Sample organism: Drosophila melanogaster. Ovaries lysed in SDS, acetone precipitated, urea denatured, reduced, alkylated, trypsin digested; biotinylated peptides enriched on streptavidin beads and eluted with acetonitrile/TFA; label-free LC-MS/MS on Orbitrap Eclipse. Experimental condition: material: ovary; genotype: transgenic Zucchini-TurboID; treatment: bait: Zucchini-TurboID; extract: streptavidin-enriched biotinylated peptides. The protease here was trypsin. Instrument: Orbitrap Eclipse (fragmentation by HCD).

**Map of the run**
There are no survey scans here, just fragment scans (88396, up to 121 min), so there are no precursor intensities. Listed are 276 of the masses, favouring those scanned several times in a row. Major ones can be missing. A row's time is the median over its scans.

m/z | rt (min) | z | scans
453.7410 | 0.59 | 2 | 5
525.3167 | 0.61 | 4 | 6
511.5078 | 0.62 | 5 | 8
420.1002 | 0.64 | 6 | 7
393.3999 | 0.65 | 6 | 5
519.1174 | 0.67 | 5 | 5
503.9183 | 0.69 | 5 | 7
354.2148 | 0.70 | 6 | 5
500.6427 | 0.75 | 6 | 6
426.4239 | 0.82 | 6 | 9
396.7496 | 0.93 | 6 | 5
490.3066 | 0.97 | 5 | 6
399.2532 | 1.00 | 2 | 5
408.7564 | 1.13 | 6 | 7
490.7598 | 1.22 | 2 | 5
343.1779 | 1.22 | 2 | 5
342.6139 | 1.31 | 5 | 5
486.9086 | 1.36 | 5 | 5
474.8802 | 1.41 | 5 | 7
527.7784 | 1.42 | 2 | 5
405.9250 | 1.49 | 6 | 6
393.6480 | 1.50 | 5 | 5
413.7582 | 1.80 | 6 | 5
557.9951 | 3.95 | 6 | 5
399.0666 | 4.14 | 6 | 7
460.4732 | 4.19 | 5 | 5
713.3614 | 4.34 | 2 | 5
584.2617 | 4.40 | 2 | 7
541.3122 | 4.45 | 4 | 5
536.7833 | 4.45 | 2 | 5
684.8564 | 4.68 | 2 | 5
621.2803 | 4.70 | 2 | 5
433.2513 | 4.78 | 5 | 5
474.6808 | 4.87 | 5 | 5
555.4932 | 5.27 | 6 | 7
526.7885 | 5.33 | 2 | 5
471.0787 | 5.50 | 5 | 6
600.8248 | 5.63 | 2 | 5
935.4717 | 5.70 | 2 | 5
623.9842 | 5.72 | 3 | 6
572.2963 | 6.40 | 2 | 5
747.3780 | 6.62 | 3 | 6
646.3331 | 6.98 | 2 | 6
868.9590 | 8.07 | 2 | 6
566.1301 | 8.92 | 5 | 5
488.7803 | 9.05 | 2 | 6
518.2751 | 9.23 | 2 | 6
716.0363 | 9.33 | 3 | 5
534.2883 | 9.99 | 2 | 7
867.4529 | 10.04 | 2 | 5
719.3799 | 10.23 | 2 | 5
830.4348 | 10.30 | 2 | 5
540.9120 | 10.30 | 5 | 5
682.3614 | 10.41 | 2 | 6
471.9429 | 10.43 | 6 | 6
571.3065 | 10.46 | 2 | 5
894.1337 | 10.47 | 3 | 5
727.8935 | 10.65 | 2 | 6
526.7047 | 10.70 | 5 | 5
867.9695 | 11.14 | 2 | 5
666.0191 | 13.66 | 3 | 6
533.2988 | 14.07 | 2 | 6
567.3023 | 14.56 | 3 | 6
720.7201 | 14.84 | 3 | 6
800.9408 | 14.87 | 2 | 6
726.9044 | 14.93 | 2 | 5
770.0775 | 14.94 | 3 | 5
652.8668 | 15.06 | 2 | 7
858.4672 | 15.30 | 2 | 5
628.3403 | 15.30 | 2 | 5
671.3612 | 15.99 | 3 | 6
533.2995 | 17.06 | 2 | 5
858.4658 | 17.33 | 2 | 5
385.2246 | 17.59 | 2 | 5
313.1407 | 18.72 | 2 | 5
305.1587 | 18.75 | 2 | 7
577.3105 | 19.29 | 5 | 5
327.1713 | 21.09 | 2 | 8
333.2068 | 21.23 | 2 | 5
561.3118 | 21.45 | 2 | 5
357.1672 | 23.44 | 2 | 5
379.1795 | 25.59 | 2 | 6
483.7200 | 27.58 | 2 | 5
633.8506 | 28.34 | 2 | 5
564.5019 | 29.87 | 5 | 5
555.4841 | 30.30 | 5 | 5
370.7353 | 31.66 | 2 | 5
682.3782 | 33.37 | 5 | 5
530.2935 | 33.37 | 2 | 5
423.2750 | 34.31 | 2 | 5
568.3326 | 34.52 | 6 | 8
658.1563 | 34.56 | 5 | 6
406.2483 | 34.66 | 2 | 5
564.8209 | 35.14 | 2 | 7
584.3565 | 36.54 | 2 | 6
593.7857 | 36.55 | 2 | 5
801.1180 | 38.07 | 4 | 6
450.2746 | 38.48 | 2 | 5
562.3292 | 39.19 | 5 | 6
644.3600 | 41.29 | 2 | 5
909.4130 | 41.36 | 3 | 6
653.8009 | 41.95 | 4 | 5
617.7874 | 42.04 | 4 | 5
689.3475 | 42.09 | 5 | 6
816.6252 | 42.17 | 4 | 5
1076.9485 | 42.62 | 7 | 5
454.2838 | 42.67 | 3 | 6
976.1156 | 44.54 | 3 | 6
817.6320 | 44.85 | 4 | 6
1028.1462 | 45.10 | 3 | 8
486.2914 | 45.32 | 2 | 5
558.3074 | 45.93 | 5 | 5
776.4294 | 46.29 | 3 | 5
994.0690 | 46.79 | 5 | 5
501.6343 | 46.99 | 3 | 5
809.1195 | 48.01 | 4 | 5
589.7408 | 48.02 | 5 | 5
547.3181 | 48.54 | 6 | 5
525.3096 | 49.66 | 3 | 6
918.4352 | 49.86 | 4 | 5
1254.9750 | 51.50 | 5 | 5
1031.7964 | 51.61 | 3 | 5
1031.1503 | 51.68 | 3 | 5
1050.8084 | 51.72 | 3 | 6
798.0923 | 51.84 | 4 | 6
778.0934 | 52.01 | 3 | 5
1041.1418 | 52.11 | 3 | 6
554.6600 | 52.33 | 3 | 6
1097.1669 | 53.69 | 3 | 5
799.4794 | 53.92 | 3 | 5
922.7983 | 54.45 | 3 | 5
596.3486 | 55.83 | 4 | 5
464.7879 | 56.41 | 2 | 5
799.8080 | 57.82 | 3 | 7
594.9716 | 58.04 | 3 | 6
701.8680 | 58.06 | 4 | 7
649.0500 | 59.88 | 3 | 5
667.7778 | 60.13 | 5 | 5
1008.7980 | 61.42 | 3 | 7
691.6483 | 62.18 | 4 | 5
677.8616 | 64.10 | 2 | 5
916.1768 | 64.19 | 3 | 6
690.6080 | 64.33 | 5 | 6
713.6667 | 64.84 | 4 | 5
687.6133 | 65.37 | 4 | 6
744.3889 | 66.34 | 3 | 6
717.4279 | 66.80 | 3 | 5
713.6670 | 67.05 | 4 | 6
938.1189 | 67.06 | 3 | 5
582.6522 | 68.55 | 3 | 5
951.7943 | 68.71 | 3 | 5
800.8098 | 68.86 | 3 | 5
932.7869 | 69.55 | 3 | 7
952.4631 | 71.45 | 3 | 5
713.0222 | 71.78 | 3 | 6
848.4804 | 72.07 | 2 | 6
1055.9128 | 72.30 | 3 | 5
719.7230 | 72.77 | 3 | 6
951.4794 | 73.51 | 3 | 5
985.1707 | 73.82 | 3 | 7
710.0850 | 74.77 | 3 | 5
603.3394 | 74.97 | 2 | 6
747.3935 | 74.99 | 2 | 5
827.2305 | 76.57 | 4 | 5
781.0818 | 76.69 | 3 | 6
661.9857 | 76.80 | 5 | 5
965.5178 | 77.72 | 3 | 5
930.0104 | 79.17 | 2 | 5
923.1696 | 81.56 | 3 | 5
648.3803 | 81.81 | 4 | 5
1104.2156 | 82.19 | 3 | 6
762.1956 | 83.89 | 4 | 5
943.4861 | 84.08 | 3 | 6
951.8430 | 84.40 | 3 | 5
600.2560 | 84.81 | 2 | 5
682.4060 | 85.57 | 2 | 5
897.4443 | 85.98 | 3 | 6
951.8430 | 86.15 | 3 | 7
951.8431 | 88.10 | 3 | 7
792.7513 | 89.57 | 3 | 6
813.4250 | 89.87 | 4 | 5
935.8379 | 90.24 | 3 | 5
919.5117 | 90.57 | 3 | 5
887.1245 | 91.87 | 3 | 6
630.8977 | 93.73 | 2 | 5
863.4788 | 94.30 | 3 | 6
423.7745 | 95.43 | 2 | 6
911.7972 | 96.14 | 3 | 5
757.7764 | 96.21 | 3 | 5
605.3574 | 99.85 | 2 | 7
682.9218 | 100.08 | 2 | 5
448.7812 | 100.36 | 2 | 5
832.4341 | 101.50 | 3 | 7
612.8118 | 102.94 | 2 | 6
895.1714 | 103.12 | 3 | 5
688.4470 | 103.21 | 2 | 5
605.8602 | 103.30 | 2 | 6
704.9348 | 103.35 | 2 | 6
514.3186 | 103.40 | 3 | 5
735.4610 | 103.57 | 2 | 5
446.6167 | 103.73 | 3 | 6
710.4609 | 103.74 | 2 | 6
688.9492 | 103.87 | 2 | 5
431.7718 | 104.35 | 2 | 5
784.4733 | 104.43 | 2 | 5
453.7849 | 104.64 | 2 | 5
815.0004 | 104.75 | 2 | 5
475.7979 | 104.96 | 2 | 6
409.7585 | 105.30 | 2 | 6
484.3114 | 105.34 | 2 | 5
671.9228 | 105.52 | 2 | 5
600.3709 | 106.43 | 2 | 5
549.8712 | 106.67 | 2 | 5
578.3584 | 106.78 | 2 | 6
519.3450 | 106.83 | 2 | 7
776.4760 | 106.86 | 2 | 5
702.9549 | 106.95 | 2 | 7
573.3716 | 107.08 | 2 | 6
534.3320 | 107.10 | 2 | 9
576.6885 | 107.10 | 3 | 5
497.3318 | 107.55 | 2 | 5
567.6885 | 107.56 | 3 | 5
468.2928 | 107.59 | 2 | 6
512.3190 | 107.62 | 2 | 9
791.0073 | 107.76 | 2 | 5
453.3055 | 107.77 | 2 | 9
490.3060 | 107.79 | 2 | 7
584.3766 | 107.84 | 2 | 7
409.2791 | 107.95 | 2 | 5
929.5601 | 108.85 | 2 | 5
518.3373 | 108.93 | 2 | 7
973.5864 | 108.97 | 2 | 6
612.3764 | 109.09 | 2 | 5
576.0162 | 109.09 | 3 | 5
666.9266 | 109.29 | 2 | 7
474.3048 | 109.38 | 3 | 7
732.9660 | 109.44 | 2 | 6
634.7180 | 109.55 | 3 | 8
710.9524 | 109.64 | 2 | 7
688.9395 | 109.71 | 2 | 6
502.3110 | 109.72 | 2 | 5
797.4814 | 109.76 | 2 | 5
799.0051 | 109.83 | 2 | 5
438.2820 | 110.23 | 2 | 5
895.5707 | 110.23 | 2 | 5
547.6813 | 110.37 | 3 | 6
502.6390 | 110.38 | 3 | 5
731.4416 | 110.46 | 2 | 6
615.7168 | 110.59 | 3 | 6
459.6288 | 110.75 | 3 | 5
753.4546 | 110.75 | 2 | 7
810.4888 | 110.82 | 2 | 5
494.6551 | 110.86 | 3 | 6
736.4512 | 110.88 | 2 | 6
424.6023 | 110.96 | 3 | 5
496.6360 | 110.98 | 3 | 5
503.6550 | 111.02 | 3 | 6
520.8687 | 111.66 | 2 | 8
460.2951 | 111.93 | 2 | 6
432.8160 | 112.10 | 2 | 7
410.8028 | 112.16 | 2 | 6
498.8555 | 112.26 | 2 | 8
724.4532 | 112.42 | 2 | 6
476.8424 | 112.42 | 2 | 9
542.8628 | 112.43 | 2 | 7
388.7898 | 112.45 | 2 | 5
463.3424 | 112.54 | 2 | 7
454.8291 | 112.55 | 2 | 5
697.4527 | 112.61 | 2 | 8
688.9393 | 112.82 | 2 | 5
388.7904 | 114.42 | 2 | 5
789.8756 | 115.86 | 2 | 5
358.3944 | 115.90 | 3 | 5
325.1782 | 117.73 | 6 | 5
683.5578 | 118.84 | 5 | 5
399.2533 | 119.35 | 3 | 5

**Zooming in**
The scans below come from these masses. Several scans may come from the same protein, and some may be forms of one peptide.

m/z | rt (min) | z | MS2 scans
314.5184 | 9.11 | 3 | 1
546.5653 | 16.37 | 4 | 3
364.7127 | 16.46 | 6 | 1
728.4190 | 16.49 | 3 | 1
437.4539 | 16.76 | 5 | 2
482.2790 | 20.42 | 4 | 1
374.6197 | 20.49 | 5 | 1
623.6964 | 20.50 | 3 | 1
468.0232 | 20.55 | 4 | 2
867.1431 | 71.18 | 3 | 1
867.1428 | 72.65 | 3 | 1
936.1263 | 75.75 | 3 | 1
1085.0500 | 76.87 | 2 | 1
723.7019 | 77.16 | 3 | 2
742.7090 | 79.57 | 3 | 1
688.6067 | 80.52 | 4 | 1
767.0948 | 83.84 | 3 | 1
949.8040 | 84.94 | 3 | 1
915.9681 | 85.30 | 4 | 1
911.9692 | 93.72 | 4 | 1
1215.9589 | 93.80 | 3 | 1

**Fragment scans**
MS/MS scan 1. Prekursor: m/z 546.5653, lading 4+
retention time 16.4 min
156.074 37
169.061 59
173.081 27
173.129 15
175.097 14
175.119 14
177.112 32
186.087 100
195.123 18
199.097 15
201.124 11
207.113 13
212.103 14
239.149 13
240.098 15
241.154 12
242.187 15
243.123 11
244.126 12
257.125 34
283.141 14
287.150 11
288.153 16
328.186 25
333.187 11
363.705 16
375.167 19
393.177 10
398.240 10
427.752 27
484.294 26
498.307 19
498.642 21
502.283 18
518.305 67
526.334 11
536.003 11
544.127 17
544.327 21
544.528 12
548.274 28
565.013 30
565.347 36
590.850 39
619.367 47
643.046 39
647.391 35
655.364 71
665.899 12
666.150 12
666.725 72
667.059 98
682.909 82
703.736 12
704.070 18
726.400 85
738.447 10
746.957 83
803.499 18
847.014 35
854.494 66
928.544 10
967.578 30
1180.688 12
Ranked matches: {"GQAAYSIKAINVLKAHGKSAR": 0.99}
Source protein: T-complex protein 1 subunit alpha (CCT1, P12613)
Marked peaks:
* 169.06 = b2-NH3
* 173.13 = int SI-CO
* 175.12 = y1
* 186.09 = b2
* 201.12 = int SI
* 240.10 = b3-NH3
* 242.19 = int IK
* 257.13 = b3
* 328.19 = y6 2+
* 333.19 = y3
* 363.71 = y7 2+
* 393.18 = int AAYS
* 398.24 = int AINV
* 427.75 = y8 2+
* 484.29 = y9 2+
* 498.31 = y14 3+
* 498.64 = y14 3+ isotope
* 502.28 = b10 2+
* 518.31 = y5
* 536.00 = y15 3+
* 565.01 = y16 3+
* 565.35 = y16 3+ isotope
* 590.85 = y11 2+
* 619.37 = y17 3+
* 643.05 = y18 3+
* 647.39 = y12 2+
* 655.36 = y6
* 666.73 = y19 3+
* 667.06 = y19 3+ isotope
* 682.91 = y13 2+
* 726.40 = y7
* 738.45 = y14-NH3 2+
* 746.96 = y14 2+
* 803.50 = y15 2+
* 847.01 = y16 2+
* 854.49 = y8
* 928.54 = y17 2+
* 967.58 = y9
* 1180.69 = y11

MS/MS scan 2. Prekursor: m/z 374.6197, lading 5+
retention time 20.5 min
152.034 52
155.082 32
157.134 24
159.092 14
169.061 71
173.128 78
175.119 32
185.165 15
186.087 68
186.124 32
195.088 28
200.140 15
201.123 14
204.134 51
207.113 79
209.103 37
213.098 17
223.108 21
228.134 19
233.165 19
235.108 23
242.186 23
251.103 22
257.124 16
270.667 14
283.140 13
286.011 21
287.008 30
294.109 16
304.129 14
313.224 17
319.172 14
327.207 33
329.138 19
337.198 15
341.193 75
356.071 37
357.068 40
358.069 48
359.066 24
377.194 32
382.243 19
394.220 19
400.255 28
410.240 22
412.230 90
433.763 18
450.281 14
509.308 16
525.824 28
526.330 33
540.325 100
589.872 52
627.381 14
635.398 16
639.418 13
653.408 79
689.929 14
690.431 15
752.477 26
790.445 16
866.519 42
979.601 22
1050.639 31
Relative to scan 1, this peptide measures about 314.17 Da lighter. The peaks in common include that scan's b2 and b3. Moved by the same mass, divided by the ion's charge: scan 1's y5 to 204.13 (y2 here), y6 to 341.19 (y3 here), y7 to 412.23 (y4 here), y8 to 540.33 (y5 here), y8 2+ to 270.67 (y5 2+ here).
Ranked matches: {"GQAAYSIKAINVLKAHGK": 0.99}
Source protein: T-complex protein 1 subunit alpha (CCT1, P12613)
Marked peaks:
* 169.06 = b2-NH3
* 173.13 = int SI-CO
* 186.09 = b2
* 186.12 = y2-H2O
* 195.09 = int HG
* 200.14 = int KA
* 201.12 = int SI
* 204.13 = y2
* 207.11 = int AY-CO
* 209.10 = int AH
* 223.11 = int YS-CO
* 228.13 = int IN
* 235.11 = int AY
* 242.19 = int IK
* 251.10 = int YS
* 257.12 = b3
* 270.67 = y5 2+
* 313.22 = int IKA
* 327.21 = y6 2+
* 337.20 = int KAH
* 341.19 = y3
* 394.22 = y4-H2O
* 400.26 = int SIKA
* 412.23 = y4
* 433.76 = y8 2+
* 450.28 = int LKAH
* 525.82 = y10 2+
* 526.33 = y10 2+ isotope
* 540.33 = y5
* 589.87 = y11 2+
* 653.41 = y6
* 689.93 = y13 2+
* 690.43 = y13 2+ isotope
* 752.48 = y7
* 866.52 = y8
* 979.60 = y9
* 1050.64 = y10

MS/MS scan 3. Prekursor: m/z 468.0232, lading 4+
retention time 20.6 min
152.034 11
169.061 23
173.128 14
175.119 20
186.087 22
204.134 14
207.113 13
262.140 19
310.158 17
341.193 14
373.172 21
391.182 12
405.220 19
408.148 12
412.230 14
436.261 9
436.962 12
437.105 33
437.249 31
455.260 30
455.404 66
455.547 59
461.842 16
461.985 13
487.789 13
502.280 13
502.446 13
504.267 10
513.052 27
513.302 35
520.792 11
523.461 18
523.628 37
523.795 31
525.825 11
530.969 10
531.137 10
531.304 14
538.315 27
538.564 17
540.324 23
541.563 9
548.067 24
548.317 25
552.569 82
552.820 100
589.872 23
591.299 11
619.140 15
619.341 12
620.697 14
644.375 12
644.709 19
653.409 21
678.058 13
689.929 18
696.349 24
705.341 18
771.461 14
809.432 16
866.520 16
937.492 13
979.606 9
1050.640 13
The same neutral mass as scan 2, at another charge and at about the same time. Recurring here: scan 2's y5, y6, y8, y9, y10, y10 2+, y11 2+ and y13 2+.
Ranked matches: {"GQAAYSIKAINVLKAHGK": 0.99}
Source protein: T-complex protein 1 subunit alpha (CCT1, P12613)
Marked peaks:
* 169.06 = b2-NH3
* 186.09 = b2
* 204.13 = y2
* 341.19 = y3
* 412.23 = y4
* 502.28 = b10 2+
* 525.83 = y10 2+
* 540.32 = y5
* 589.87 = y11 2+
* 653.41 = y6
* 689.93 = y13 2+
* 771.46 = y14 2+
* 866.52 = y8
* 979.61 = y9
* 1050.64 = y10

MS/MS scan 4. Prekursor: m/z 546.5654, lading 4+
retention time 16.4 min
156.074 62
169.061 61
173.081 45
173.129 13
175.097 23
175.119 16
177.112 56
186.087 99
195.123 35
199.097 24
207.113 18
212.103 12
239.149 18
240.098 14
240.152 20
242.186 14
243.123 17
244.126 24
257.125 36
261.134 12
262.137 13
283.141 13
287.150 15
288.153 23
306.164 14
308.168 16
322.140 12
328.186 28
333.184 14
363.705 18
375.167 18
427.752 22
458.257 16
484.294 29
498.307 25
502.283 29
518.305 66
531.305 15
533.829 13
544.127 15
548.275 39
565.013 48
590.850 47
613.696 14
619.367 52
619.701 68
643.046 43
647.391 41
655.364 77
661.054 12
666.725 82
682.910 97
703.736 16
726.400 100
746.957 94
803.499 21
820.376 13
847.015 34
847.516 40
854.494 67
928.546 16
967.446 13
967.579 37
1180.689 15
The same precursor as scan 1 and at about the same time. Recurring here: scan 1's y14 3+, y15 2+, y16 2+, y16 3+, y17 2+, y17 3+, y18 3+ and y19 3+.
Ranked matches: {"GQAAYSIKAINVLKAHGKSAR": 0.99}
Source protein: T-complex protein 1 subunit alpha (CCT1, P12613)
Marked peaks:
* 169.06 = b2-NH3
* 175.12 = y1
* 186.09 = b2
* 240.10 = b3-NH3
* 242.19 = int IK
* 257.13 = b3
* 322.14 = int AYS
* 328.19 = y6 2+
* 363.71 = y7 2+
* 427.75 = y8 2+
* 484.29 = y9 2+
* 498.31 = y14 3+
* 502.28 = b10 2+
* 518.31 = y5
* 533.83 = y10 2+
* 565.01 = y16 3+
* 590.85 = y11 2+
* 619.37 = y17 3+
* 619.70 = y17 3+ isotope
* 643.05 = y18 3+
* 647.39 = y12 2+
* 655.36 = y6
* 666.73 = y19 3+
* 682.91 = y13 2+
* 726.40 = y7
* 746.96 = y14 2+
* 803.50 = y15 2+
* 847.02 = y16 2+
* 847.52 = y16 2+ isotope
* 854.49 = y8
* 928.55 = y17 2+
* 967.58 = y9
* 1180.69 = y11

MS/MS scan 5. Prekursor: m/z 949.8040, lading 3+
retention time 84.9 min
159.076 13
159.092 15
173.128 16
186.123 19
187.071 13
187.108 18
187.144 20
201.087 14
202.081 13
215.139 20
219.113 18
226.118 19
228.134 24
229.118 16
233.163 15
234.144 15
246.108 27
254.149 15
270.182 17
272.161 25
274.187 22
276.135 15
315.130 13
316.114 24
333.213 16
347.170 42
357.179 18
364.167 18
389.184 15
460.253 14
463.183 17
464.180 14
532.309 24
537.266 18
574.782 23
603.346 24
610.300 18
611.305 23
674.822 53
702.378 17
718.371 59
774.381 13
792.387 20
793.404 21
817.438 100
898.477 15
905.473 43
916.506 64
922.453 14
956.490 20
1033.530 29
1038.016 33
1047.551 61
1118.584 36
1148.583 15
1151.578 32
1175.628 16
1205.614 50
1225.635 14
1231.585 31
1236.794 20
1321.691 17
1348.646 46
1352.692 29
Ranked matches: {"[Carbamidomethyl]-TSMSSKIIGADAEFFSAMVVDAAQSVK": 0.85}
Source protein: T-complex protein 1 subunit alpha (CCT1, P12613)
Marked peaks:
* 159.08 = b1
* 187.07 = int AD
* 187.11 = int SV
* 201.09 = int AE
* 246.11 = b2
* 315.13 = int GADA
* 316.11 = int DAE
* 333.21 = y3
* 357.18 = int IGAD
* 389.18 = int SAMV
* 463.18 = int DAEF
* 464.18 = b4
* 532.31 = y5
* 574.78 = b11 2+
* 603.35 = y6
* 610.30 = b12 2+
* 674.82 = b13 2+
* 718.37 = y7
* 774.38 = b7-H2O
* 792.39 = b7
* 817.44 = y8
* 905.47 = b8
* 916.51 = y9
* 1033.53 = b10
* 1047.55 = y10
* 1118.58 = y11
* 1205.61 = y12
* 1348.65 = b13
* 1352.69 = y13

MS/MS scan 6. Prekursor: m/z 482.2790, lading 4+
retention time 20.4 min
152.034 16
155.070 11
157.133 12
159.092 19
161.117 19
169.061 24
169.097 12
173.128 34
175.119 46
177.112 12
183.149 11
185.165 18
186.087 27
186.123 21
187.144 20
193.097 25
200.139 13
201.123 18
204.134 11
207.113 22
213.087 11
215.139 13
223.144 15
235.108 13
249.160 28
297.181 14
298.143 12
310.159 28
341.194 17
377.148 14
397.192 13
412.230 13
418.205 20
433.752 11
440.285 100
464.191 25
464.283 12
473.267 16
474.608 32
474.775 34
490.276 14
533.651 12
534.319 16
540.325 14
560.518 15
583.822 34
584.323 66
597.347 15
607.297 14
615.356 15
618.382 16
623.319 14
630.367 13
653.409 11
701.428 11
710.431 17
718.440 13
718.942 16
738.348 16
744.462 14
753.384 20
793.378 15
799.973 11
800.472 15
Ranked matches: {"GQAAYSIK[Carbamidomethyl]AINVLKAHGK": 0.20, "GQAAYSIKAINVLK[Carbamidomethyl]AHGK": 0.20}
Same sequence; the site is what is uncertain.
Source protein: T-complex protein 1 subunit alpha (CCT1, P12613), if the peptide is right
Marked peaks for the first candidate:
* 169.06 = b2-NH3
* 186.09 = b2
* 186.12 = y2-H2O
* 204.13 = y2
* 341.19 = y3
* 412.23 = y4
* 533.65 = y14 3+
* 540.33 = y5
* 618.38 = y11 2+
* 653.41 = y6
* 718.44 = y13 2+
* 718.94 = y13 2+ isotope
* 799.97 = y14 2+
* 800.47 = y14 2+ isotope

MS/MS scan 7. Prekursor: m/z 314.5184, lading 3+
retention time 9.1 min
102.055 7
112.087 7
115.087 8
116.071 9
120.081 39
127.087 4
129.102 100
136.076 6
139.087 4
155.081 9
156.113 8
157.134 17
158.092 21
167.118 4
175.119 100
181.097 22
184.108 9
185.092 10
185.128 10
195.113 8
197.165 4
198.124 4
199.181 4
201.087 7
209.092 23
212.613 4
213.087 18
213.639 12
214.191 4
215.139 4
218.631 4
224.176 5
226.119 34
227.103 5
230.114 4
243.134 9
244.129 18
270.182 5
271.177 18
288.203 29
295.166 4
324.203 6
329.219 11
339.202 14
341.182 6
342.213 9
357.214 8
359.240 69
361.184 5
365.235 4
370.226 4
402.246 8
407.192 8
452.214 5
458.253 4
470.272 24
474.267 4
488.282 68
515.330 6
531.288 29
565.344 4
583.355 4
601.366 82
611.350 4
Ranked matches: {"PDKLEAIR": 0.99}
Source protein: T-complex protein 1 subunit alpha (CCT1, P12613)
Marked peaks:
* 102.06 = imm. E
* 112.09 = imm. R-NH3
* 157.13 = int AI-CO
* 158.09 = y1-NH3
* 175.12 = y1
* 185.09 = a2
* 185.13 = int AI
* 201.09 = int EA
* 213.09 = b2
* 215.14 = int LE-CO
* 218.63 = b4-H2O 2+
* 243.13 = int LE
* 244.13 = int DK
* 271.18 = y2-NH3
* 288.20 = y2
* 341.18 = b3
* 342.21 = y3-NH3
* 357.21 = int DKL
* 359.24 = y3
* 365.24 = y6 2+
* 470.27 = y4-H2O
* 488.28 = y4
* 583.36 = y5-H2O
* 601.37 = y5

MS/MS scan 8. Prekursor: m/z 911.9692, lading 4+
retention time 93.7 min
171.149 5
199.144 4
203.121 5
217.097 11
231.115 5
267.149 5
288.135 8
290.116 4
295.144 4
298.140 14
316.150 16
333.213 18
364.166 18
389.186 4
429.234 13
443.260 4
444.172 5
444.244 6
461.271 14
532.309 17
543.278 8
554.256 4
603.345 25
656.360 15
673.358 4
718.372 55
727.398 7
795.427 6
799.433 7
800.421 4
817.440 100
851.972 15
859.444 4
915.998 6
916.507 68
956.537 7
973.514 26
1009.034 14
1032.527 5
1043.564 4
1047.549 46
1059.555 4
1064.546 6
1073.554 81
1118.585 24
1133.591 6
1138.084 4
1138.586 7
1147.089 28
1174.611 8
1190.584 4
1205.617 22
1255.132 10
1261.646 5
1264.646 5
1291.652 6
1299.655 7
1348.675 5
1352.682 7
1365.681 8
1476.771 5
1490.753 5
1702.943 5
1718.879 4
Compared with scan 5, the neutral mass is about 797.46 Da heavier. Recurring here: scan 5's y6, y7, y8, y9, y10, y11, y12 and y13. Shifted by that mass, divided by the ion's charge: scan 5's b1 to 956.54 (b9 here), b2 to 1043.56 (b10 here), b4 to 1261.65 (b12 here), b8 to 1702.94 (b16 here), b11 2+ to 973.51 (b19 2+ here).
Ranked matches: {"DSLINIAKTSMSSKIIGADAEFFSAMVVDAAQSVK": 0.99}
Source protein: T-complex protein 1 subunit alpha (CCT1, P12613)
Marked peaks:
* 171.15 = int VV-CO
* 199.14 = int VV
* 203.12 = int MV-CO
* 231.12 = int MV
* 267.15 = int FF-CO
* 290.12 = int SAM
* 295.14 = int FF
* 298.14 = b3-H2O
* 316.15 = b3
* 333.21 = y3
* 389.19 = int SAMV
* 429.23 = b4
* 443.26 = y4-H2O
* 444.24 = y4-NH3
* 461.27 = y4
* 532.31 = y5
* 543.28 = b5
* 603.35 = y6
* 656.36 = b6
* 718.37 = y7
* 727.40 = b7
* 795.43 = b15 2+
* 799.43 = y8-H2O
* 800.42 = y8-NH3
* 817.44 = y8
* 851.97 = b16 2+
* 916.00 = b18 2+
* 916.51 = y9
* 956.54 = b9
* 973.51 = b19 2+
* 1009.03 = b20 2+
* 1043.56 = b10
* 1047.55 = y10
* 1064.55 = b21-H2O 2+
* 1073.55 = b21 2+
* 1118.59 = y11
* 1138.08 = b22-H2O 2+
* 1138.59 = b22-H2O 2+ isotope
* 1147.09 = b22 2+
* 1174.61 = b11
* 1205.62 = y12
* 1255.13 = b24-H2O 2+
* 1261.65 = b12
* 1299.66 = b25 2+
* 1348.68 = b13
* 1352.68 = y13
* 1476.77 = b14
* 1702.94 = b16

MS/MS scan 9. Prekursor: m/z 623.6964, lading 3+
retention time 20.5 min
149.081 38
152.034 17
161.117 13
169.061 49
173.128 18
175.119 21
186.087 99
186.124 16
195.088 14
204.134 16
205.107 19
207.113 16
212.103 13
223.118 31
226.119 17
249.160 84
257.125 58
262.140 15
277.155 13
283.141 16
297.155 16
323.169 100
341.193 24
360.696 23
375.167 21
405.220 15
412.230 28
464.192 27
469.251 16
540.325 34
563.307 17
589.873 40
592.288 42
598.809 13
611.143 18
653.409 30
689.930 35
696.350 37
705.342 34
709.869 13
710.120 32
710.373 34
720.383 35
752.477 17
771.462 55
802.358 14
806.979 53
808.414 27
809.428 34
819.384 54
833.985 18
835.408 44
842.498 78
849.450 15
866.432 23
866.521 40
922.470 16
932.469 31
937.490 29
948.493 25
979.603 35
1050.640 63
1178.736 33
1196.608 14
Same neutral mass as scan 3, in a different charge state and at about the same time. Shared peaks include scan 3's y5, y6, y8, y9, y10, y11 2+, y13 2+ and y14 2+.
Ranked matches: {"GQAAYSIKAINVLKAHGK": 0.99}
Source protein: T-complex protein 1 subunit alpha (CCT1, P12613)
Marked peaks:
* 169.06 = b2-NH3
* 186.09 = b2
* 186.12 = y2-H2O
* 195.09 = int HG
* 204.13 = y2
* 257.13 = b3
* 341.19 = y3
* 412.23 = y4
* 540.33 = y5
* 589.87 = y11 2+
* 653.41 = y6
* 689.93 = y13 2+
* 752.48 = y7
* 771.46 = y14 2+
* 806.98 = y15 2+
* 833.99 = y16-NH3 2+
* 842.50 = y16 2+
* 866.52 = y8
* 979.60 = y9
* 1050.64 = y10
* 1178.74 = y11
Probable co-eluting peptide: KAHVMEIQLNGGSIEDK, 3+, precursor 623.66. Ions: y2 262.14, b6 696.35, y7 705.34, b7 809.43, y8 819.38, y9 932.47, b8 937.49

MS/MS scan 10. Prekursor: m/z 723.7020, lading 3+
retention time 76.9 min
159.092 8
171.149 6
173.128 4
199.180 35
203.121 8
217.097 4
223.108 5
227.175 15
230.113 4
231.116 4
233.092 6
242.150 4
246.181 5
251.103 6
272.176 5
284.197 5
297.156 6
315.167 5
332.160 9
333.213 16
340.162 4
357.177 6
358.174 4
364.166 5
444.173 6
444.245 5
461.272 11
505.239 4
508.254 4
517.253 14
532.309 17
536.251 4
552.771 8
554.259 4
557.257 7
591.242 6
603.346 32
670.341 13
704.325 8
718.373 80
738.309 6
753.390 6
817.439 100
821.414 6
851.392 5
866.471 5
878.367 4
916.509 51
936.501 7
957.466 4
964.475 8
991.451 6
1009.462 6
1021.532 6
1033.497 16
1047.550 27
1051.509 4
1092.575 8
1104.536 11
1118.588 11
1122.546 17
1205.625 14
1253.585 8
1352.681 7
Compared with scan 5, the neutral mass is about 678.31 Da lighter. Shared peaks include that scan's y5, y6, y7, y8, y9, y10, y11 and y12. Shifted by that mass: that scan's b13 to 670.34 (b7 here).
Ranked matches: {"IIGADAEFFSAMVVDAAQSVK": 0.99}
Source protein: T-complex protein 1 subunit alpha (CCT1, P12613)
Marked peaks:
* 199.18 = a2
* 203.12 = int MV-CO
* 227.18 = b2
* 231.12 = int MV
* 242.15 = int IGA
* 246.18 = y2
* 284.20 = b3
* 297.16 = int QSV-H2O
* 315.17 = int QSV
* 333.21 = y3
* 357.18 = int IGAD
* 358.17 = int AAQS
* 444.25 = y4-NH3
* 461.27 = y4
* 532.31 = y5
* 603.35 = y6
* 670.34 = b7
* 718.37 = y7
* 817.44 = y8
* 916.51 = y9
* 964.48 = b9
* 1033.50 = b10-H2O
* 1047.55 = y10
* 1051.51 = b10
* 1104.54 = b11-H2O
* 1118.59 = y11
* 1122.55 = b11
* 1205.63 = y12
* 1253.59 = b12

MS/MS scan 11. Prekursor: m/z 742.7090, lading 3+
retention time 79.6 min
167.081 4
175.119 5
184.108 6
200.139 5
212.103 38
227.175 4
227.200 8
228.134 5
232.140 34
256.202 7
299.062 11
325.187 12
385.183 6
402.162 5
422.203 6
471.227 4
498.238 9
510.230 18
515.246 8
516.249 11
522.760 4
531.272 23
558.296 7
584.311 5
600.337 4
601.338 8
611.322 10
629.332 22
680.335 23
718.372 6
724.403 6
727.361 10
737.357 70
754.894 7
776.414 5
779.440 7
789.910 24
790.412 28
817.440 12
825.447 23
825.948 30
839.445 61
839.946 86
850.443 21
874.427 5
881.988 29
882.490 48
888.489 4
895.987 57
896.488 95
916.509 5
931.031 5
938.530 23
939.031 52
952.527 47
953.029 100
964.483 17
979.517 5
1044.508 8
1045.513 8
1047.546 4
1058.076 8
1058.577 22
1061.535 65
Ranked matches: {"[Carbamidomethyl]-IIGADAEFFSAMVVDAAQSVK": 0.25}
Source protein: T-complex protein 1 subunit alpha (CCT1, P12613), if the peptide is right
Marked peaks:
* 256.20 = a2
* 718.37 = y7
* 727.36 = b7
* 817.44 = y8
* 874.43 = b8
* 916.51 = y9
* 1047.55 = y10

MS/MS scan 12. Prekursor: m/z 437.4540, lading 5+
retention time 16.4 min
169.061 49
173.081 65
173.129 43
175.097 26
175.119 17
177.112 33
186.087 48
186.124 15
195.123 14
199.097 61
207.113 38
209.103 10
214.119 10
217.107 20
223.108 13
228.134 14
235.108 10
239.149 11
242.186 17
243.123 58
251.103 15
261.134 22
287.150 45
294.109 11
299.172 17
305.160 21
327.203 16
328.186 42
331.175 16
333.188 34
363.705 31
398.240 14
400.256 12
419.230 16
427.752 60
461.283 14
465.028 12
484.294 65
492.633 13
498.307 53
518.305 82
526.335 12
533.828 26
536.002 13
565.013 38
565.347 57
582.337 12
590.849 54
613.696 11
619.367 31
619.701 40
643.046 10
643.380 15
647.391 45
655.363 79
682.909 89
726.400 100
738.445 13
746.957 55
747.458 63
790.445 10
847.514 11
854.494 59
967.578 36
The same neutral mass as scan 4, in a different charge state and at about the same time. Shared peaks include that scan's y11 2+, y12 2+, y13 2+, y14 2+, y14 3+, y16 3+, y17 3+ and y18 3+.
Ranked matches: {"GQAAYSIKAINVLKAHGKSAR": 0.99}
Source protein: T-complex protein 1 subunit alpha (CCT1, P12613)
Marked peaks:
* 169.06 = b2-NH3
* 175.12 = y1
* 186.09 = b2
* 186.12 = int GK
* 207.11 = int AY-CO
* 209.10 = int AH
* 214.12 = int NV
* 223.11 = int YS-CO
* 228.13 = int IN
* 235.11 = int AY
* 242.19 = int IK
* 251.10 = int YS
* 299.17 = int AIN
* 327.20 = int INV
* 328.19 = y6 2+
* 333.19 = y3
* 363.71 = y7 2+
* 398.24 = int AINV
* 400.26 = int SIKA
* 427.75 = y8 2+
* 461.28 = y4
* 484.29 = y9 2+
* 498.31 = y14 3+
* 518.31 = y5
* 533.83 = y10 2+
* 536.00 = y15 3+
* 565.01 = y16 3+
* 565.35 = y16 3+ isotope
* 582.34 = y11-NH3 2+
* 590.85 = y11 2+
* 619.37 = y17 3+
* 619.70 = y17 3+ isotope
* 643.05 = y18 3+
* 643.38 = y18 3+ isotope
* 647.39 = y12 2+
* 655.36 = y6
* 682.91 = y13 2+
* 726.40 = y7
* 738.45 = y14-NH3 2+
* 746.96 = y14 2+
* 747.46 = y14 2+ isotope
* 854.49 = y8
* 967.58 = y9

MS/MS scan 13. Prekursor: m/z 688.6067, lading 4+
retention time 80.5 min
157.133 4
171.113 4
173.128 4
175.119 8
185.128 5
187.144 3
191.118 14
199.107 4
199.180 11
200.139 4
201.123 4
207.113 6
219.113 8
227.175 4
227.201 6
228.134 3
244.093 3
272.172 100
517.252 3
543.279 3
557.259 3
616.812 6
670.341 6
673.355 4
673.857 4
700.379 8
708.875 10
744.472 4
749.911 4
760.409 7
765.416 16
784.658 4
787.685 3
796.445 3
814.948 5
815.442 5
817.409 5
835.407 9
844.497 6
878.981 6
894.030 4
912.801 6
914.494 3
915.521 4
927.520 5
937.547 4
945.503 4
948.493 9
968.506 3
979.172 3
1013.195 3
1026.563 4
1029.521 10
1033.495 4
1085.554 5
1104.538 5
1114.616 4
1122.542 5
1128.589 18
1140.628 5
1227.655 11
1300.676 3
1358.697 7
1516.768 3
Compared with scan 10, this peptide measures about 582.31 Da heavier. Shared peaks include scan 10's b2, b7 and b11. Shifted by that mass: scan 10's y3 to 915.52 (y8 here), y5 to 1114.62 (y10 here), y7 to 1300.68 (y12 here).
Ranked matches: {"IIGADAEFFSAMVVDAAQSVKITDPR": 0.90}
Source protein: T-complex protein 1 subunit alpha (CCT1, P12613)
Marked peaks:
* 171.11 = int IG
* 175.12 = y1
* 199.18 = a2
* 227.18 = b2
* 244.09 = int GAD
* 272.17 = y2
* 670.34 = b7
* 700.38 = y13 2+
* 749.91 = y14 2+
* 815.44 = y15 2+
* 817.41 = b8
* 915.52 = y8
* 1026.56 = y9-NH3
* 1033.50 = b10-H2O
* 1104.54 = b11-H2O
* 1114.62 = y10
* 1122.54 = b11
* 1300.68 = y12

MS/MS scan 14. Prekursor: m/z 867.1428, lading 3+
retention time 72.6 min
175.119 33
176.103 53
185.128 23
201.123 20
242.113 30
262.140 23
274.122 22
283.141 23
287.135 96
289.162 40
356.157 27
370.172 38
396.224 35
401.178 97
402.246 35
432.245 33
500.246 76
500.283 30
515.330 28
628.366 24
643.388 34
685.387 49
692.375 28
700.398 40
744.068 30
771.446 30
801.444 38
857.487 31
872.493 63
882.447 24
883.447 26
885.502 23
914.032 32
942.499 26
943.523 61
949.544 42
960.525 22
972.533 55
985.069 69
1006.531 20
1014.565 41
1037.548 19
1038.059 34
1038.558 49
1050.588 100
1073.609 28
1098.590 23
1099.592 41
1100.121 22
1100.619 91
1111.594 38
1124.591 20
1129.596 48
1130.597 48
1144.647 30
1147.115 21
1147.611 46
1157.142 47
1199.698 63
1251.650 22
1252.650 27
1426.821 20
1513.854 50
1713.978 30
Ranked matches: {"[Carbamidomethyl]-TQNVMAALSISNIVKSSLGPVGLDK": 0.25}
Source protein: T-complex protein 1 subunit alpha (CCT1, P12613), if the peptide is right
Marked peaks:
* 185.13 = int AL
* 201.12 = int LS
* 262.14 = y2
* 274.12 = int MAA
* 287.14 = b2
* 401.18 = b3
* 432.25 = y4
* 500.25 = b4
* 628.37 = y6
* 685.39 = y7
* 857.49 = y17 2+
* 885.50 = y9
* 914.03 = y18 2+
* 949.54 = y19 2+
* 972.53 = y10
* 985.07 = y20 2+
* 1050.59 = y21 2+
* 1100.12 = y22 2+
* 1100.62 = y11
* 1157.14 = y23 2+
* 1199.70 = y12
* 1426.82 = y14
* 1513.85 = y15
* 1713.98 = y17

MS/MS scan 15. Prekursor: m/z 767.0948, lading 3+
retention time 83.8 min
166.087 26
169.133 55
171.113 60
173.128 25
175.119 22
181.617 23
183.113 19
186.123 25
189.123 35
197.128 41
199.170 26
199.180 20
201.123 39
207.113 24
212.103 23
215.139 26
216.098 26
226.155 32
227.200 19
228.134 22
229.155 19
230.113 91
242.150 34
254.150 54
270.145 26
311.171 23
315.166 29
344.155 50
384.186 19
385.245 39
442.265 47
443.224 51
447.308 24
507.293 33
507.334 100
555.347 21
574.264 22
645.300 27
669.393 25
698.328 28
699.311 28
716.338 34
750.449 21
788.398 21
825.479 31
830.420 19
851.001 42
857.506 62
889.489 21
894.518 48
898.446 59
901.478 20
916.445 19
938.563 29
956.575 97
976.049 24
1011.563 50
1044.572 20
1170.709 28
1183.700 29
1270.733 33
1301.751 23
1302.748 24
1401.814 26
Ranked matches: {"TQNVMAALSISNIVKSSLGPVGL": 0.99}
Source protein: T-complex protein 1 subunit alpha (CCT1, P12613)
Marked peaks:
* 171.11 = y2-H2O
* 189.12 = y2
* 212.10 = b2-H2O
* 230.11 = b2
* 254.15 = int GPV
* 311.17 = int GPVG
* 315.17 = int ISN
* 344.16 = b3
* 385.25 = y4
* 442.27 = y5
* 443.22 = b4
* 555.35 = y6
* 574.26 = b5
* 645.30 = b6
* 698.33 = b7-H2O
* 699.31 = b7-NH3
* 716.34 = b7
* 857.51 = y9
* 898.45 = b9-H2O
* 938.56 = y10-H2O
* 956.58 = y10
* 1183.70 = y12
* 1270.73 = y13

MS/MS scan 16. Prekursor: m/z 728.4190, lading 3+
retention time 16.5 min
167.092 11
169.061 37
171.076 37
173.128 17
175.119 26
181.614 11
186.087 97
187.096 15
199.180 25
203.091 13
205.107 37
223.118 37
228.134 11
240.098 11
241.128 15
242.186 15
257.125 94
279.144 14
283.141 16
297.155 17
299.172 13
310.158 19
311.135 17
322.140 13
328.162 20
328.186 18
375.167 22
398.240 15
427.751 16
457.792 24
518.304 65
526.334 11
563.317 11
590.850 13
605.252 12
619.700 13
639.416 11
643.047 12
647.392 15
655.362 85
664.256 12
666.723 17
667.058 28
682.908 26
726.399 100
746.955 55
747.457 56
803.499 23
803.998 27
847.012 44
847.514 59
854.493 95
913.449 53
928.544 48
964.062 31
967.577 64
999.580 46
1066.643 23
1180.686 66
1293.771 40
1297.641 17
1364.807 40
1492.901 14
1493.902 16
Same neutral mass as scan 12, at another charge and at about the same time. The peaks in common include that scan's y8, y8 2+, y9, y11 2+, y12 2+, y13 2+, y14 2+ and y18 3+.
Ranked matches: {"GQAAYSIKAINVLKAHGKSAR": 0.99}
Source protein: T-complex protein 1 subunit alpha (CCT1, P12613)
Marked peaks:
* 169.06 = b2-NH3
* 175.12 = y1
* 186.09 = b2
* 228.13 = int IN
* 240.10 = b3-NH3
* 242.19 = int IK
* 257.13 = b3
* 299.17 = int AIN
* 311.14 = b4-NH3
* 322.14 = int AYS
* 328.16 = b4
* 328.19 = y6 2+
* 398.24 = int AINV
* 427.75 = y8 2+
* 518.30 = y5
* 590.85 = y11 2+
* 643.05 = y18 3+
* 647.39 = y12 2+
* 655.36 = y6
* 666.72 = y19 3+
* 667.06 = y19 3+ isotope
* 682.91 = y13 2+
* 726.40 = y7
* 746.96 = y14 2+
* 747.46 = y14 2+ isotope
* 803.50 = y15 2+
* 804.00 = y15 2+ isotope
* 847.01 = y16 2+
* 847.51 = y16 2+ isotope
* 854.49 = y8
* 928.54 = y17 2+
* 964.06 = y18 2+
* 967.58 = y9
* 999.58 = y19 2+
* 1066.64 = y10
* 1180.69 = y11
* 1293.77 = y12
* 1364.81 = y13
* 1492.90 = y14
* 1493.90 = y14 isotope

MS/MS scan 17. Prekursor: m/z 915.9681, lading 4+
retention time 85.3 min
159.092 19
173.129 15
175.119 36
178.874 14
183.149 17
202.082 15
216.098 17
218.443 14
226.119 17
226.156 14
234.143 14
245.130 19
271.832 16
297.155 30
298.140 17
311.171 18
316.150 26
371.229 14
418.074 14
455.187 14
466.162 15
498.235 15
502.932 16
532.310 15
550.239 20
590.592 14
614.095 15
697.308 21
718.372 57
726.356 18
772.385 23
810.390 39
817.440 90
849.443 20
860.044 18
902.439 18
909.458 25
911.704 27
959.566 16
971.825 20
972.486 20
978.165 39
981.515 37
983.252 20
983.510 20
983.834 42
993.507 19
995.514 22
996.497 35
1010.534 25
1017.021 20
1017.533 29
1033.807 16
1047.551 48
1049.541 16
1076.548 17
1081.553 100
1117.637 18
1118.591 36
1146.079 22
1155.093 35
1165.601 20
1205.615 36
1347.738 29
Against scan 8, the neutral mass is about 16.00 Da heavier. Shared peaks include scan 8's b3, y5, y7, y8, y10, y11 and y12. Moved by the same mass, divided by the ion's charge: scan 8's b19 2+ to 981.52, b20 2+ to 1017.02, b21 2+ to 1081.55, b22 2+ to 1155.09.
Ranked matches: {"DSLINIAKTSM[Oxidation]SSKIIGADAEFFSAMVVDAAQSVK": 0.90}
Source protein: T-complex protein 1 subunit alpha (CCT1, P12613)
Marked peaks:
* 298.14 = b3-H2O
* 316.15 = b3
* 532.31 = y5
* 718.37 = y7
* 817.44 = y8
* 902.44 = y26 3+
* 911.70 = precursor-NH3 4+
* 981.52 = b19 2+
* 1017.02 = b20 2+
* 1047.55 = y10
* 1076.55 = y21-NH3 2+
* 1081.55 = b21 2+
* 1118.59 = y11
* 1146.08 = b22-H2O 2+
* 1155.09 = b22 2+
* 1205.62 = y12

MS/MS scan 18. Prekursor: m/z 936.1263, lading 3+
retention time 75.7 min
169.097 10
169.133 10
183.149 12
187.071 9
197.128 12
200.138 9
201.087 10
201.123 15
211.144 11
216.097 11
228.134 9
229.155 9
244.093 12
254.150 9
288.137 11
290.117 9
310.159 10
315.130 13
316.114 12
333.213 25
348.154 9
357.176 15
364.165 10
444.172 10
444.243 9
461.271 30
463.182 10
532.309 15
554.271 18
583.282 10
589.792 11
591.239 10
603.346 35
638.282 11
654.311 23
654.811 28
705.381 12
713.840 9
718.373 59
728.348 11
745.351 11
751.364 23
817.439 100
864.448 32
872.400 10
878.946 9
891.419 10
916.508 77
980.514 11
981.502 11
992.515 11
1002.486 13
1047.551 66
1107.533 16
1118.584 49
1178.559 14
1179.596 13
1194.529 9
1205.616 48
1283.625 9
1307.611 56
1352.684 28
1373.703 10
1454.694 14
Compared with scan 5, the neutral mass is about 41.03 Da lighter. The peaks in common include that scan's y6, y7, y8, y9, y10, y11, y12 and y13. Moved by the same mass, divided by the ion's charge: that scan's b7 to 751.36, b8 to 864.45, b10 to 992.52, b11 2+ to 554.27, b12 2+ to 589.79.
Ranked matches: {"TSM[Oxidation]SSKIIGADAEFFSAMVVDAAQSVK": 0.99}
Source protein: T-complex protein 1 subunit alpha (CCT1, P12613)
Marked peaks:
* 187.07 = int AD
* 201.09 = int AE
* 216.10 = int QS
* 229.16 = y2-NH3
* 244.09 = int GAD
* 290.12 = int SAM
* 315.13 = int GADA
* 316.11 = int DAE
* 333.21 = y3
* 348.15 = int AEF
* 357.18 = int IGAD
* 444.24 = y4-NH3
* 461.27 = y4
* 463.18 = int DAEF
* 532.31 = y5
* 554.27 = b11 2+
* 589.79 = b12 2+
* 603.35 = y6
* 638.28 = b6
* 654.31 = b13 2+
* 654.81 = b13 2+ isotope
* 718.37 = y7
* 751.36 = b7
* 817.44 = y8
* 864.45 = b8
* 916.51 = y9
* 992.52 = b10
* 1047.55 = y10
* 1107.53 = b11
* 1118.58 = y11
* 1205.62 = y12
* 1307.61 = b13
* 1352.68 = y13
* 1454.69 = b14

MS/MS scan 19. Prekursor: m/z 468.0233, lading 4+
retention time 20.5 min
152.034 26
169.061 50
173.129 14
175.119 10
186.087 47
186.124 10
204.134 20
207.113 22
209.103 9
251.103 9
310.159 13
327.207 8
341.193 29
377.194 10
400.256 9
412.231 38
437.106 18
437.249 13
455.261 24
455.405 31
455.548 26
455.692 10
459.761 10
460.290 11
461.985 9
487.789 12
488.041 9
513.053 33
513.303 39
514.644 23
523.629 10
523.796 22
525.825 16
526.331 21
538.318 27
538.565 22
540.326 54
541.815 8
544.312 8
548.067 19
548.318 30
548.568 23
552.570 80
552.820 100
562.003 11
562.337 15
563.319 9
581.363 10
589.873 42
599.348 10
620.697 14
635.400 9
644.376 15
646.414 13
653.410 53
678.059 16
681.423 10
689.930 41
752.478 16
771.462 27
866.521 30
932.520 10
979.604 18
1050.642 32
The same precursor as scan 3 and at about the same time. Recurring here: that scan's y6, y8, y9, y10, y10 2+, y11 2+, y13 2+ and y14 2+.
Ranked matches: {"GQAAYSIKAINVLKAHGK": 0.99}
Source protein: T-complex protein 1 subunit alpha (CCT1, P12613)
Marked peaks:
* 169.06 = b2-NH3
* 186.09 = b2
* 186.12 = y2-H2O
* 204.13 = y2
* 209.10 = int AH
* 251.10 = int YS
* 327.21 = y6 2+
* 341.19 = y3
* 400.26 = int SIKA
* 412.23 = y4
* 460.29 = y13 3+
* 514.64 = y14 3+
* 525.83 = y10 2+
* 526.33 = y10 2+ isotope
* 538.32 = y15 3+
* 540.33 = y5
* 562.00 = y16 3+
* 562.34 = y16 3+ isotope
* 581.36 = y11-NH3 2+
* 589.87 = y11 2+
* 646.41 = y12 2+
* 653.41 = y6
* 681.42 = y13-NH3 2+
* 689.93 = y13 2+
* 752.48 = y7
* 771.46 = y14 2+
* 866.52 = y8
* 979.60 = y9
* 1050.64 = y10

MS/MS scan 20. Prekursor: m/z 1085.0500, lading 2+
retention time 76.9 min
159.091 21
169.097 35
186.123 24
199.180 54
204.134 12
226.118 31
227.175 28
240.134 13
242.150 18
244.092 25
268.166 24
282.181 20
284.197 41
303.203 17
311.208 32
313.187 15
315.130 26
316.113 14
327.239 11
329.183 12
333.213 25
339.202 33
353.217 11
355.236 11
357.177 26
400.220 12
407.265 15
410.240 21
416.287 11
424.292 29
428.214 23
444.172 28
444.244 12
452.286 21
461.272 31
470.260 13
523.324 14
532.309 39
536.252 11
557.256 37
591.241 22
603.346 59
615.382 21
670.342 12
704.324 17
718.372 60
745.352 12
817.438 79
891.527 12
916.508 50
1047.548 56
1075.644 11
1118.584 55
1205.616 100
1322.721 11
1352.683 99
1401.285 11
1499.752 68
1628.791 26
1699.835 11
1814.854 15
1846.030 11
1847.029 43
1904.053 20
The same neutral mass as scan 10, in a different charge state and at about the same time. The peaks in common include scan 10's y5, y6, y7, y8, y9, y10, y11 and y12.
Ranked matches: {"IIGADAEFFSAMVVDAAQSVK": 0.99}
Source protein: T-complex protein 1 subunit alpha (CCT1, P12613)
Marked peaks:
* 199.18 = a2
* 227.18 = b2
* 242.15 = int IGA
* 244.09 = int GAD
* 284.20 = b3
* 315.13 = int GADA
* 316.11 = int DAE
* 327.24 = a4
* 333.21 = y3
* 355.24 = b4
* 357.18 = int IGAD
* 444.24 = y4-NH3
* 461.27 = y4
* 470.26 = b5
* 532.31 = y5
* 603.35 = y6
* 670.34 = b7
* 718.37 = y7
* 817.44 = y8
* 916.51 = y9
* 1047.55 = y10
* 1118.58 = y11
* 1205.62 = y12
* 1352.68 = y13
* 1499.75 = y14
* 1628.79 = y15
* 1699.84 = y16
* 1814.85 = y17

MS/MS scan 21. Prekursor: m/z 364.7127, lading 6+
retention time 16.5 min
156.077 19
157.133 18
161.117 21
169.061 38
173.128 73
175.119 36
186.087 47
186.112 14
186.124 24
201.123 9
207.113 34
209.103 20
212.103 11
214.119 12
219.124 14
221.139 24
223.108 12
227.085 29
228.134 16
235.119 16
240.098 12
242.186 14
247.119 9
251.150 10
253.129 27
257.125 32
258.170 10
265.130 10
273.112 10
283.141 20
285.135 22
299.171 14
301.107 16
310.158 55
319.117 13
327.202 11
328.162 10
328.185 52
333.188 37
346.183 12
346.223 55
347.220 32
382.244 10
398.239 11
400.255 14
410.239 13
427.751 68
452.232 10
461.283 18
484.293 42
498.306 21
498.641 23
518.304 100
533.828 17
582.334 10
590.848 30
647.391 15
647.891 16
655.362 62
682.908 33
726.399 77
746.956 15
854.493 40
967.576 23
The same neutral mass as scan 4, in a different charge state and at about the same time. Recurring here: that scan's y9, y9 2+, y10 2+, y11 2+, y12 2+, y13 2+, y14 2+ and y14 3+.
Ranked matches: {"GQAAYSIKAINVLKAHGKSAR": 0.99}
Source protein: T-complex protein 1 subunit alpha (CCT1, P12613)
Marked peaks:
* 169.06 = b2-NH3
* 173.13 = int SI-CO
* 175.12 = y1
* 186.09 = b2
* 186.12 = int GK
* 201.12 = int SI
* 209.10 = int AH
* 214.12 = int NV
* 219.12 = y6 3+
* 228.13 = int IN
* 240.10 = b3-NH3
* 242.19 = int IK
* 257.13 = b3
* 299.17 = int AIN
* 327.20 = int INV
* 328.16 = b4
* 328.19 = y6 2+
* 333.19 = y3
* 398.24 = int AINV
* 400.26 = int SIKA
* 427.75 = y8 2+
* 461.28 = y4
* 484.29 = y9 2+
* 498.31 = y14 3+
* 498.64 = y14 3+ isotope
* 518.30 = y5
* 533.83 = y10 2+
* 582.33 = y11-NH3 2+
* 590.85 = y11 2+
* 647.39 = y12 2+
* 647.89 = y12 2+ isotope
* 655.36 = y6
* 682.91 = y13 2+
* 726.40 = y7
* 746.96 = y14 2+
* 854.49 = y8
* 967.58 = y9

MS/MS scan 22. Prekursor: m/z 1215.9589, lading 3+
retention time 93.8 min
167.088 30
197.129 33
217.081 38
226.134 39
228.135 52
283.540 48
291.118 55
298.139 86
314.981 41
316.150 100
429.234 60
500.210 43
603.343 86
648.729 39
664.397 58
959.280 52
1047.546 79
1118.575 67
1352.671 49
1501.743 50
Ranked matches: {"DSLINIAKTSMSSKIIGADAEFFSAMVVDAAQSVK picked at isotope +1": 0.60}
Source protein: T-complex protein 1 subunit alpha (CCT1, P12613), if the peptide is right
Marked peaks:
* 228.14 = int IN
* 298.14 = b3-H2O
* 316.15 = b3
* 429.23 = b4
* 603.34 = y6
* 1047.55 = y10
* 1118.58 = y11
* 1352.67 = y13

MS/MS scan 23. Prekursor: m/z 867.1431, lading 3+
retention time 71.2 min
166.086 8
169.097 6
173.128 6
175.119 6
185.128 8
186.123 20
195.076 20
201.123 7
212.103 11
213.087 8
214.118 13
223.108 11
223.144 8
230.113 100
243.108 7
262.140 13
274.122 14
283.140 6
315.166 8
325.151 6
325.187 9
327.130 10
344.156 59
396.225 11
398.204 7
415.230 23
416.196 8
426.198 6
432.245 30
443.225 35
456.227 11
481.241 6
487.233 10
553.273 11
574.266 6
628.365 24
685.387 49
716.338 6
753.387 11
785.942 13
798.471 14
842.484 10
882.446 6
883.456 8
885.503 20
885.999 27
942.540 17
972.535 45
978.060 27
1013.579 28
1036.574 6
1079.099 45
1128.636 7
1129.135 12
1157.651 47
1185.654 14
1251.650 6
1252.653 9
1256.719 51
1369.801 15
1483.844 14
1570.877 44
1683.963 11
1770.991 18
Against scan 15, this peptide measures about 300.14 Da heavier. Recurring here: scan 15's b2, b3, b4, b5 and b7. Shifted by that mass: scan 15's y4 to 685.39 (y7 here), y9 to 1157.65 (y11 here), y10 to 1256.72 (y12 here), y12 to 1483.84 (y14 here), y13 to 1570.88 (y15 here).
Ranked matches: {"TQNVMAALSISNIVK[Carbamidomethyl]SSLGPVGLDK": 0.90}
Source protein: T-complex protein 1 subunit alpha (CCT1, P12613)
Marked peaks:
* 173.13 = int LS-CO
* 185.13 = int AL
* 186.12 = int NV-CO
* 201.12 = int LS
* 212.10 = b2-H2O
* 213.09 = b2-NH3
* 214.12 = int NV
* 230.11 = b2
* 243.11 = int QN
* 262.14 = y2
* 274.12 = int MAA
* 315.17 = int ISN
* 327.13 = b3-NH3
* 344.16 = b3
* 415.23 = a4
* 416.20 = int NVMA
* 426.20 = b4-NH3
* 432.25 = y4
* 443.23 = b4
* 574.27 = b5
* 628.37 = y6
* 685.39 = y7
* 716.34 = b7
* 785.94 = y15 2+
* 798.47 = y8
* 842.48 = y16 2+
* 885.50 = y9
* 886.00 = y17 2+
* 942.54 = y18 2+
* 972.54 = y10
* 978.06 = y19 2+
* 1013.58 = y20 2+
* 1079.10 = y21 2+
* 1128.64 = y22 2+
* 1129.14 = y22 2+ isotope
* 1157.65 = y11
* 1185.65 = y23 2+
* 1256.72 = y12
* 1369.80 = y13
* 1483.84 = y14
* 1570.88 = y15
* 1683.96 = y16
* 1770.99 = y17

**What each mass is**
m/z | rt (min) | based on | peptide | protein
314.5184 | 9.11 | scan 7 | PDKLEAIR | CCT1
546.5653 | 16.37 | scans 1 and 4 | GQAAYSIKAINVLKAHGKSAR | CCT1
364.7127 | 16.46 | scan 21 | GQAAYSIKAINVLKAHGKSAR | CCT1
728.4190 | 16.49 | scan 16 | GQAAYSIKAINVLKAHGKSAR | CCT1
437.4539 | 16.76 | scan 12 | GQAAYSIKAINVLKAHGKSAR | CCT1
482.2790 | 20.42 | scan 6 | GQAAYSIK[Carbamidomethyl]AINVLKAHGK (only a guess) | CCT1, if the peptide is right
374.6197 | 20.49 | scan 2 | GQAAYSIKAINVLKAHGK | CCT1
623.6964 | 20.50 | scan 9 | GQAAYSIKAINVLKAHGK | CCT1
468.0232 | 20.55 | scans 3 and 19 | GQAAYSIKAINVLKAHGK | CCT1
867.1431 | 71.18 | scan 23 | TQNVMAALSISNIVK[Carbamidomethyl]SSLGPVGLDK | CCT1
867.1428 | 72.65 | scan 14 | [Carbamidomethyl]-TQNVMAALSISNIVKSSLGPVGLDK (only a guess) | CCT1, if the peptide is right
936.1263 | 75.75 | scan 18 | TSM[Oxidation]SSKIIGADAEFFSAMVVDAAQSVK | CCT1
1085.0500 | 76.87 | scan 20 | IIGADAEFFSAMVVDAAQSVK | CCT1
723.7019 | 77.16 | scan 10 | IIGADAEFFSAMVVDAAQSVK | CCT1
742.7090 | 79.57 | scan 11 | [Carbamidomethyl]-IIGADAEFFSAMVVDAAQSVK (only a guess) | CCT1, if the peptide is right
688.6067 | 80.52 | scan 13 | IIGADAEFFSAMVVDAAQSVKITDPR | CCT1
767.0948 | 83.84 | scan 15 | TQNVMAALSISNIVKSSLGPVGL | CCT1
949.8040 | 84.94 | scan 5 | [Carbamidomethyl]-TSMSSKIIGADAEFFSAMVVDAAQSVK | CCT1
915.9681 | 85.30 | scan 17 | DSLINIAKTSM[Oxidation]SSKIIGADAEFFSAMVVDAAQSVK | CCT1
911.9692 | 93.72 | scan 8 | DSLINIAKTSMSSKIIGADAEFFSAMVVDAAQSVK | CCT1
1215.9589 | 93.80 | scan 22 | DSLINIAKTSMSSKIIGADAEFFSAMVVDAAQSVK picked at isotope +1 (uncertain) | CCT1, if the peptide is right

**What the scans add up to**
- Scans 1, 2, 3, 4, 5, 7, 8, 9, 10, 12, 13, 15, 16, 17, 18, 19, 20, 21 and 23: 9 peptides of T-complex protein 1 subunit alpha (CCT1, P12613). These scans cover residues 22-46, 149-209 and 260-267 of its 557 residues. Scans 6, 11, 14 and 22 may belong here too.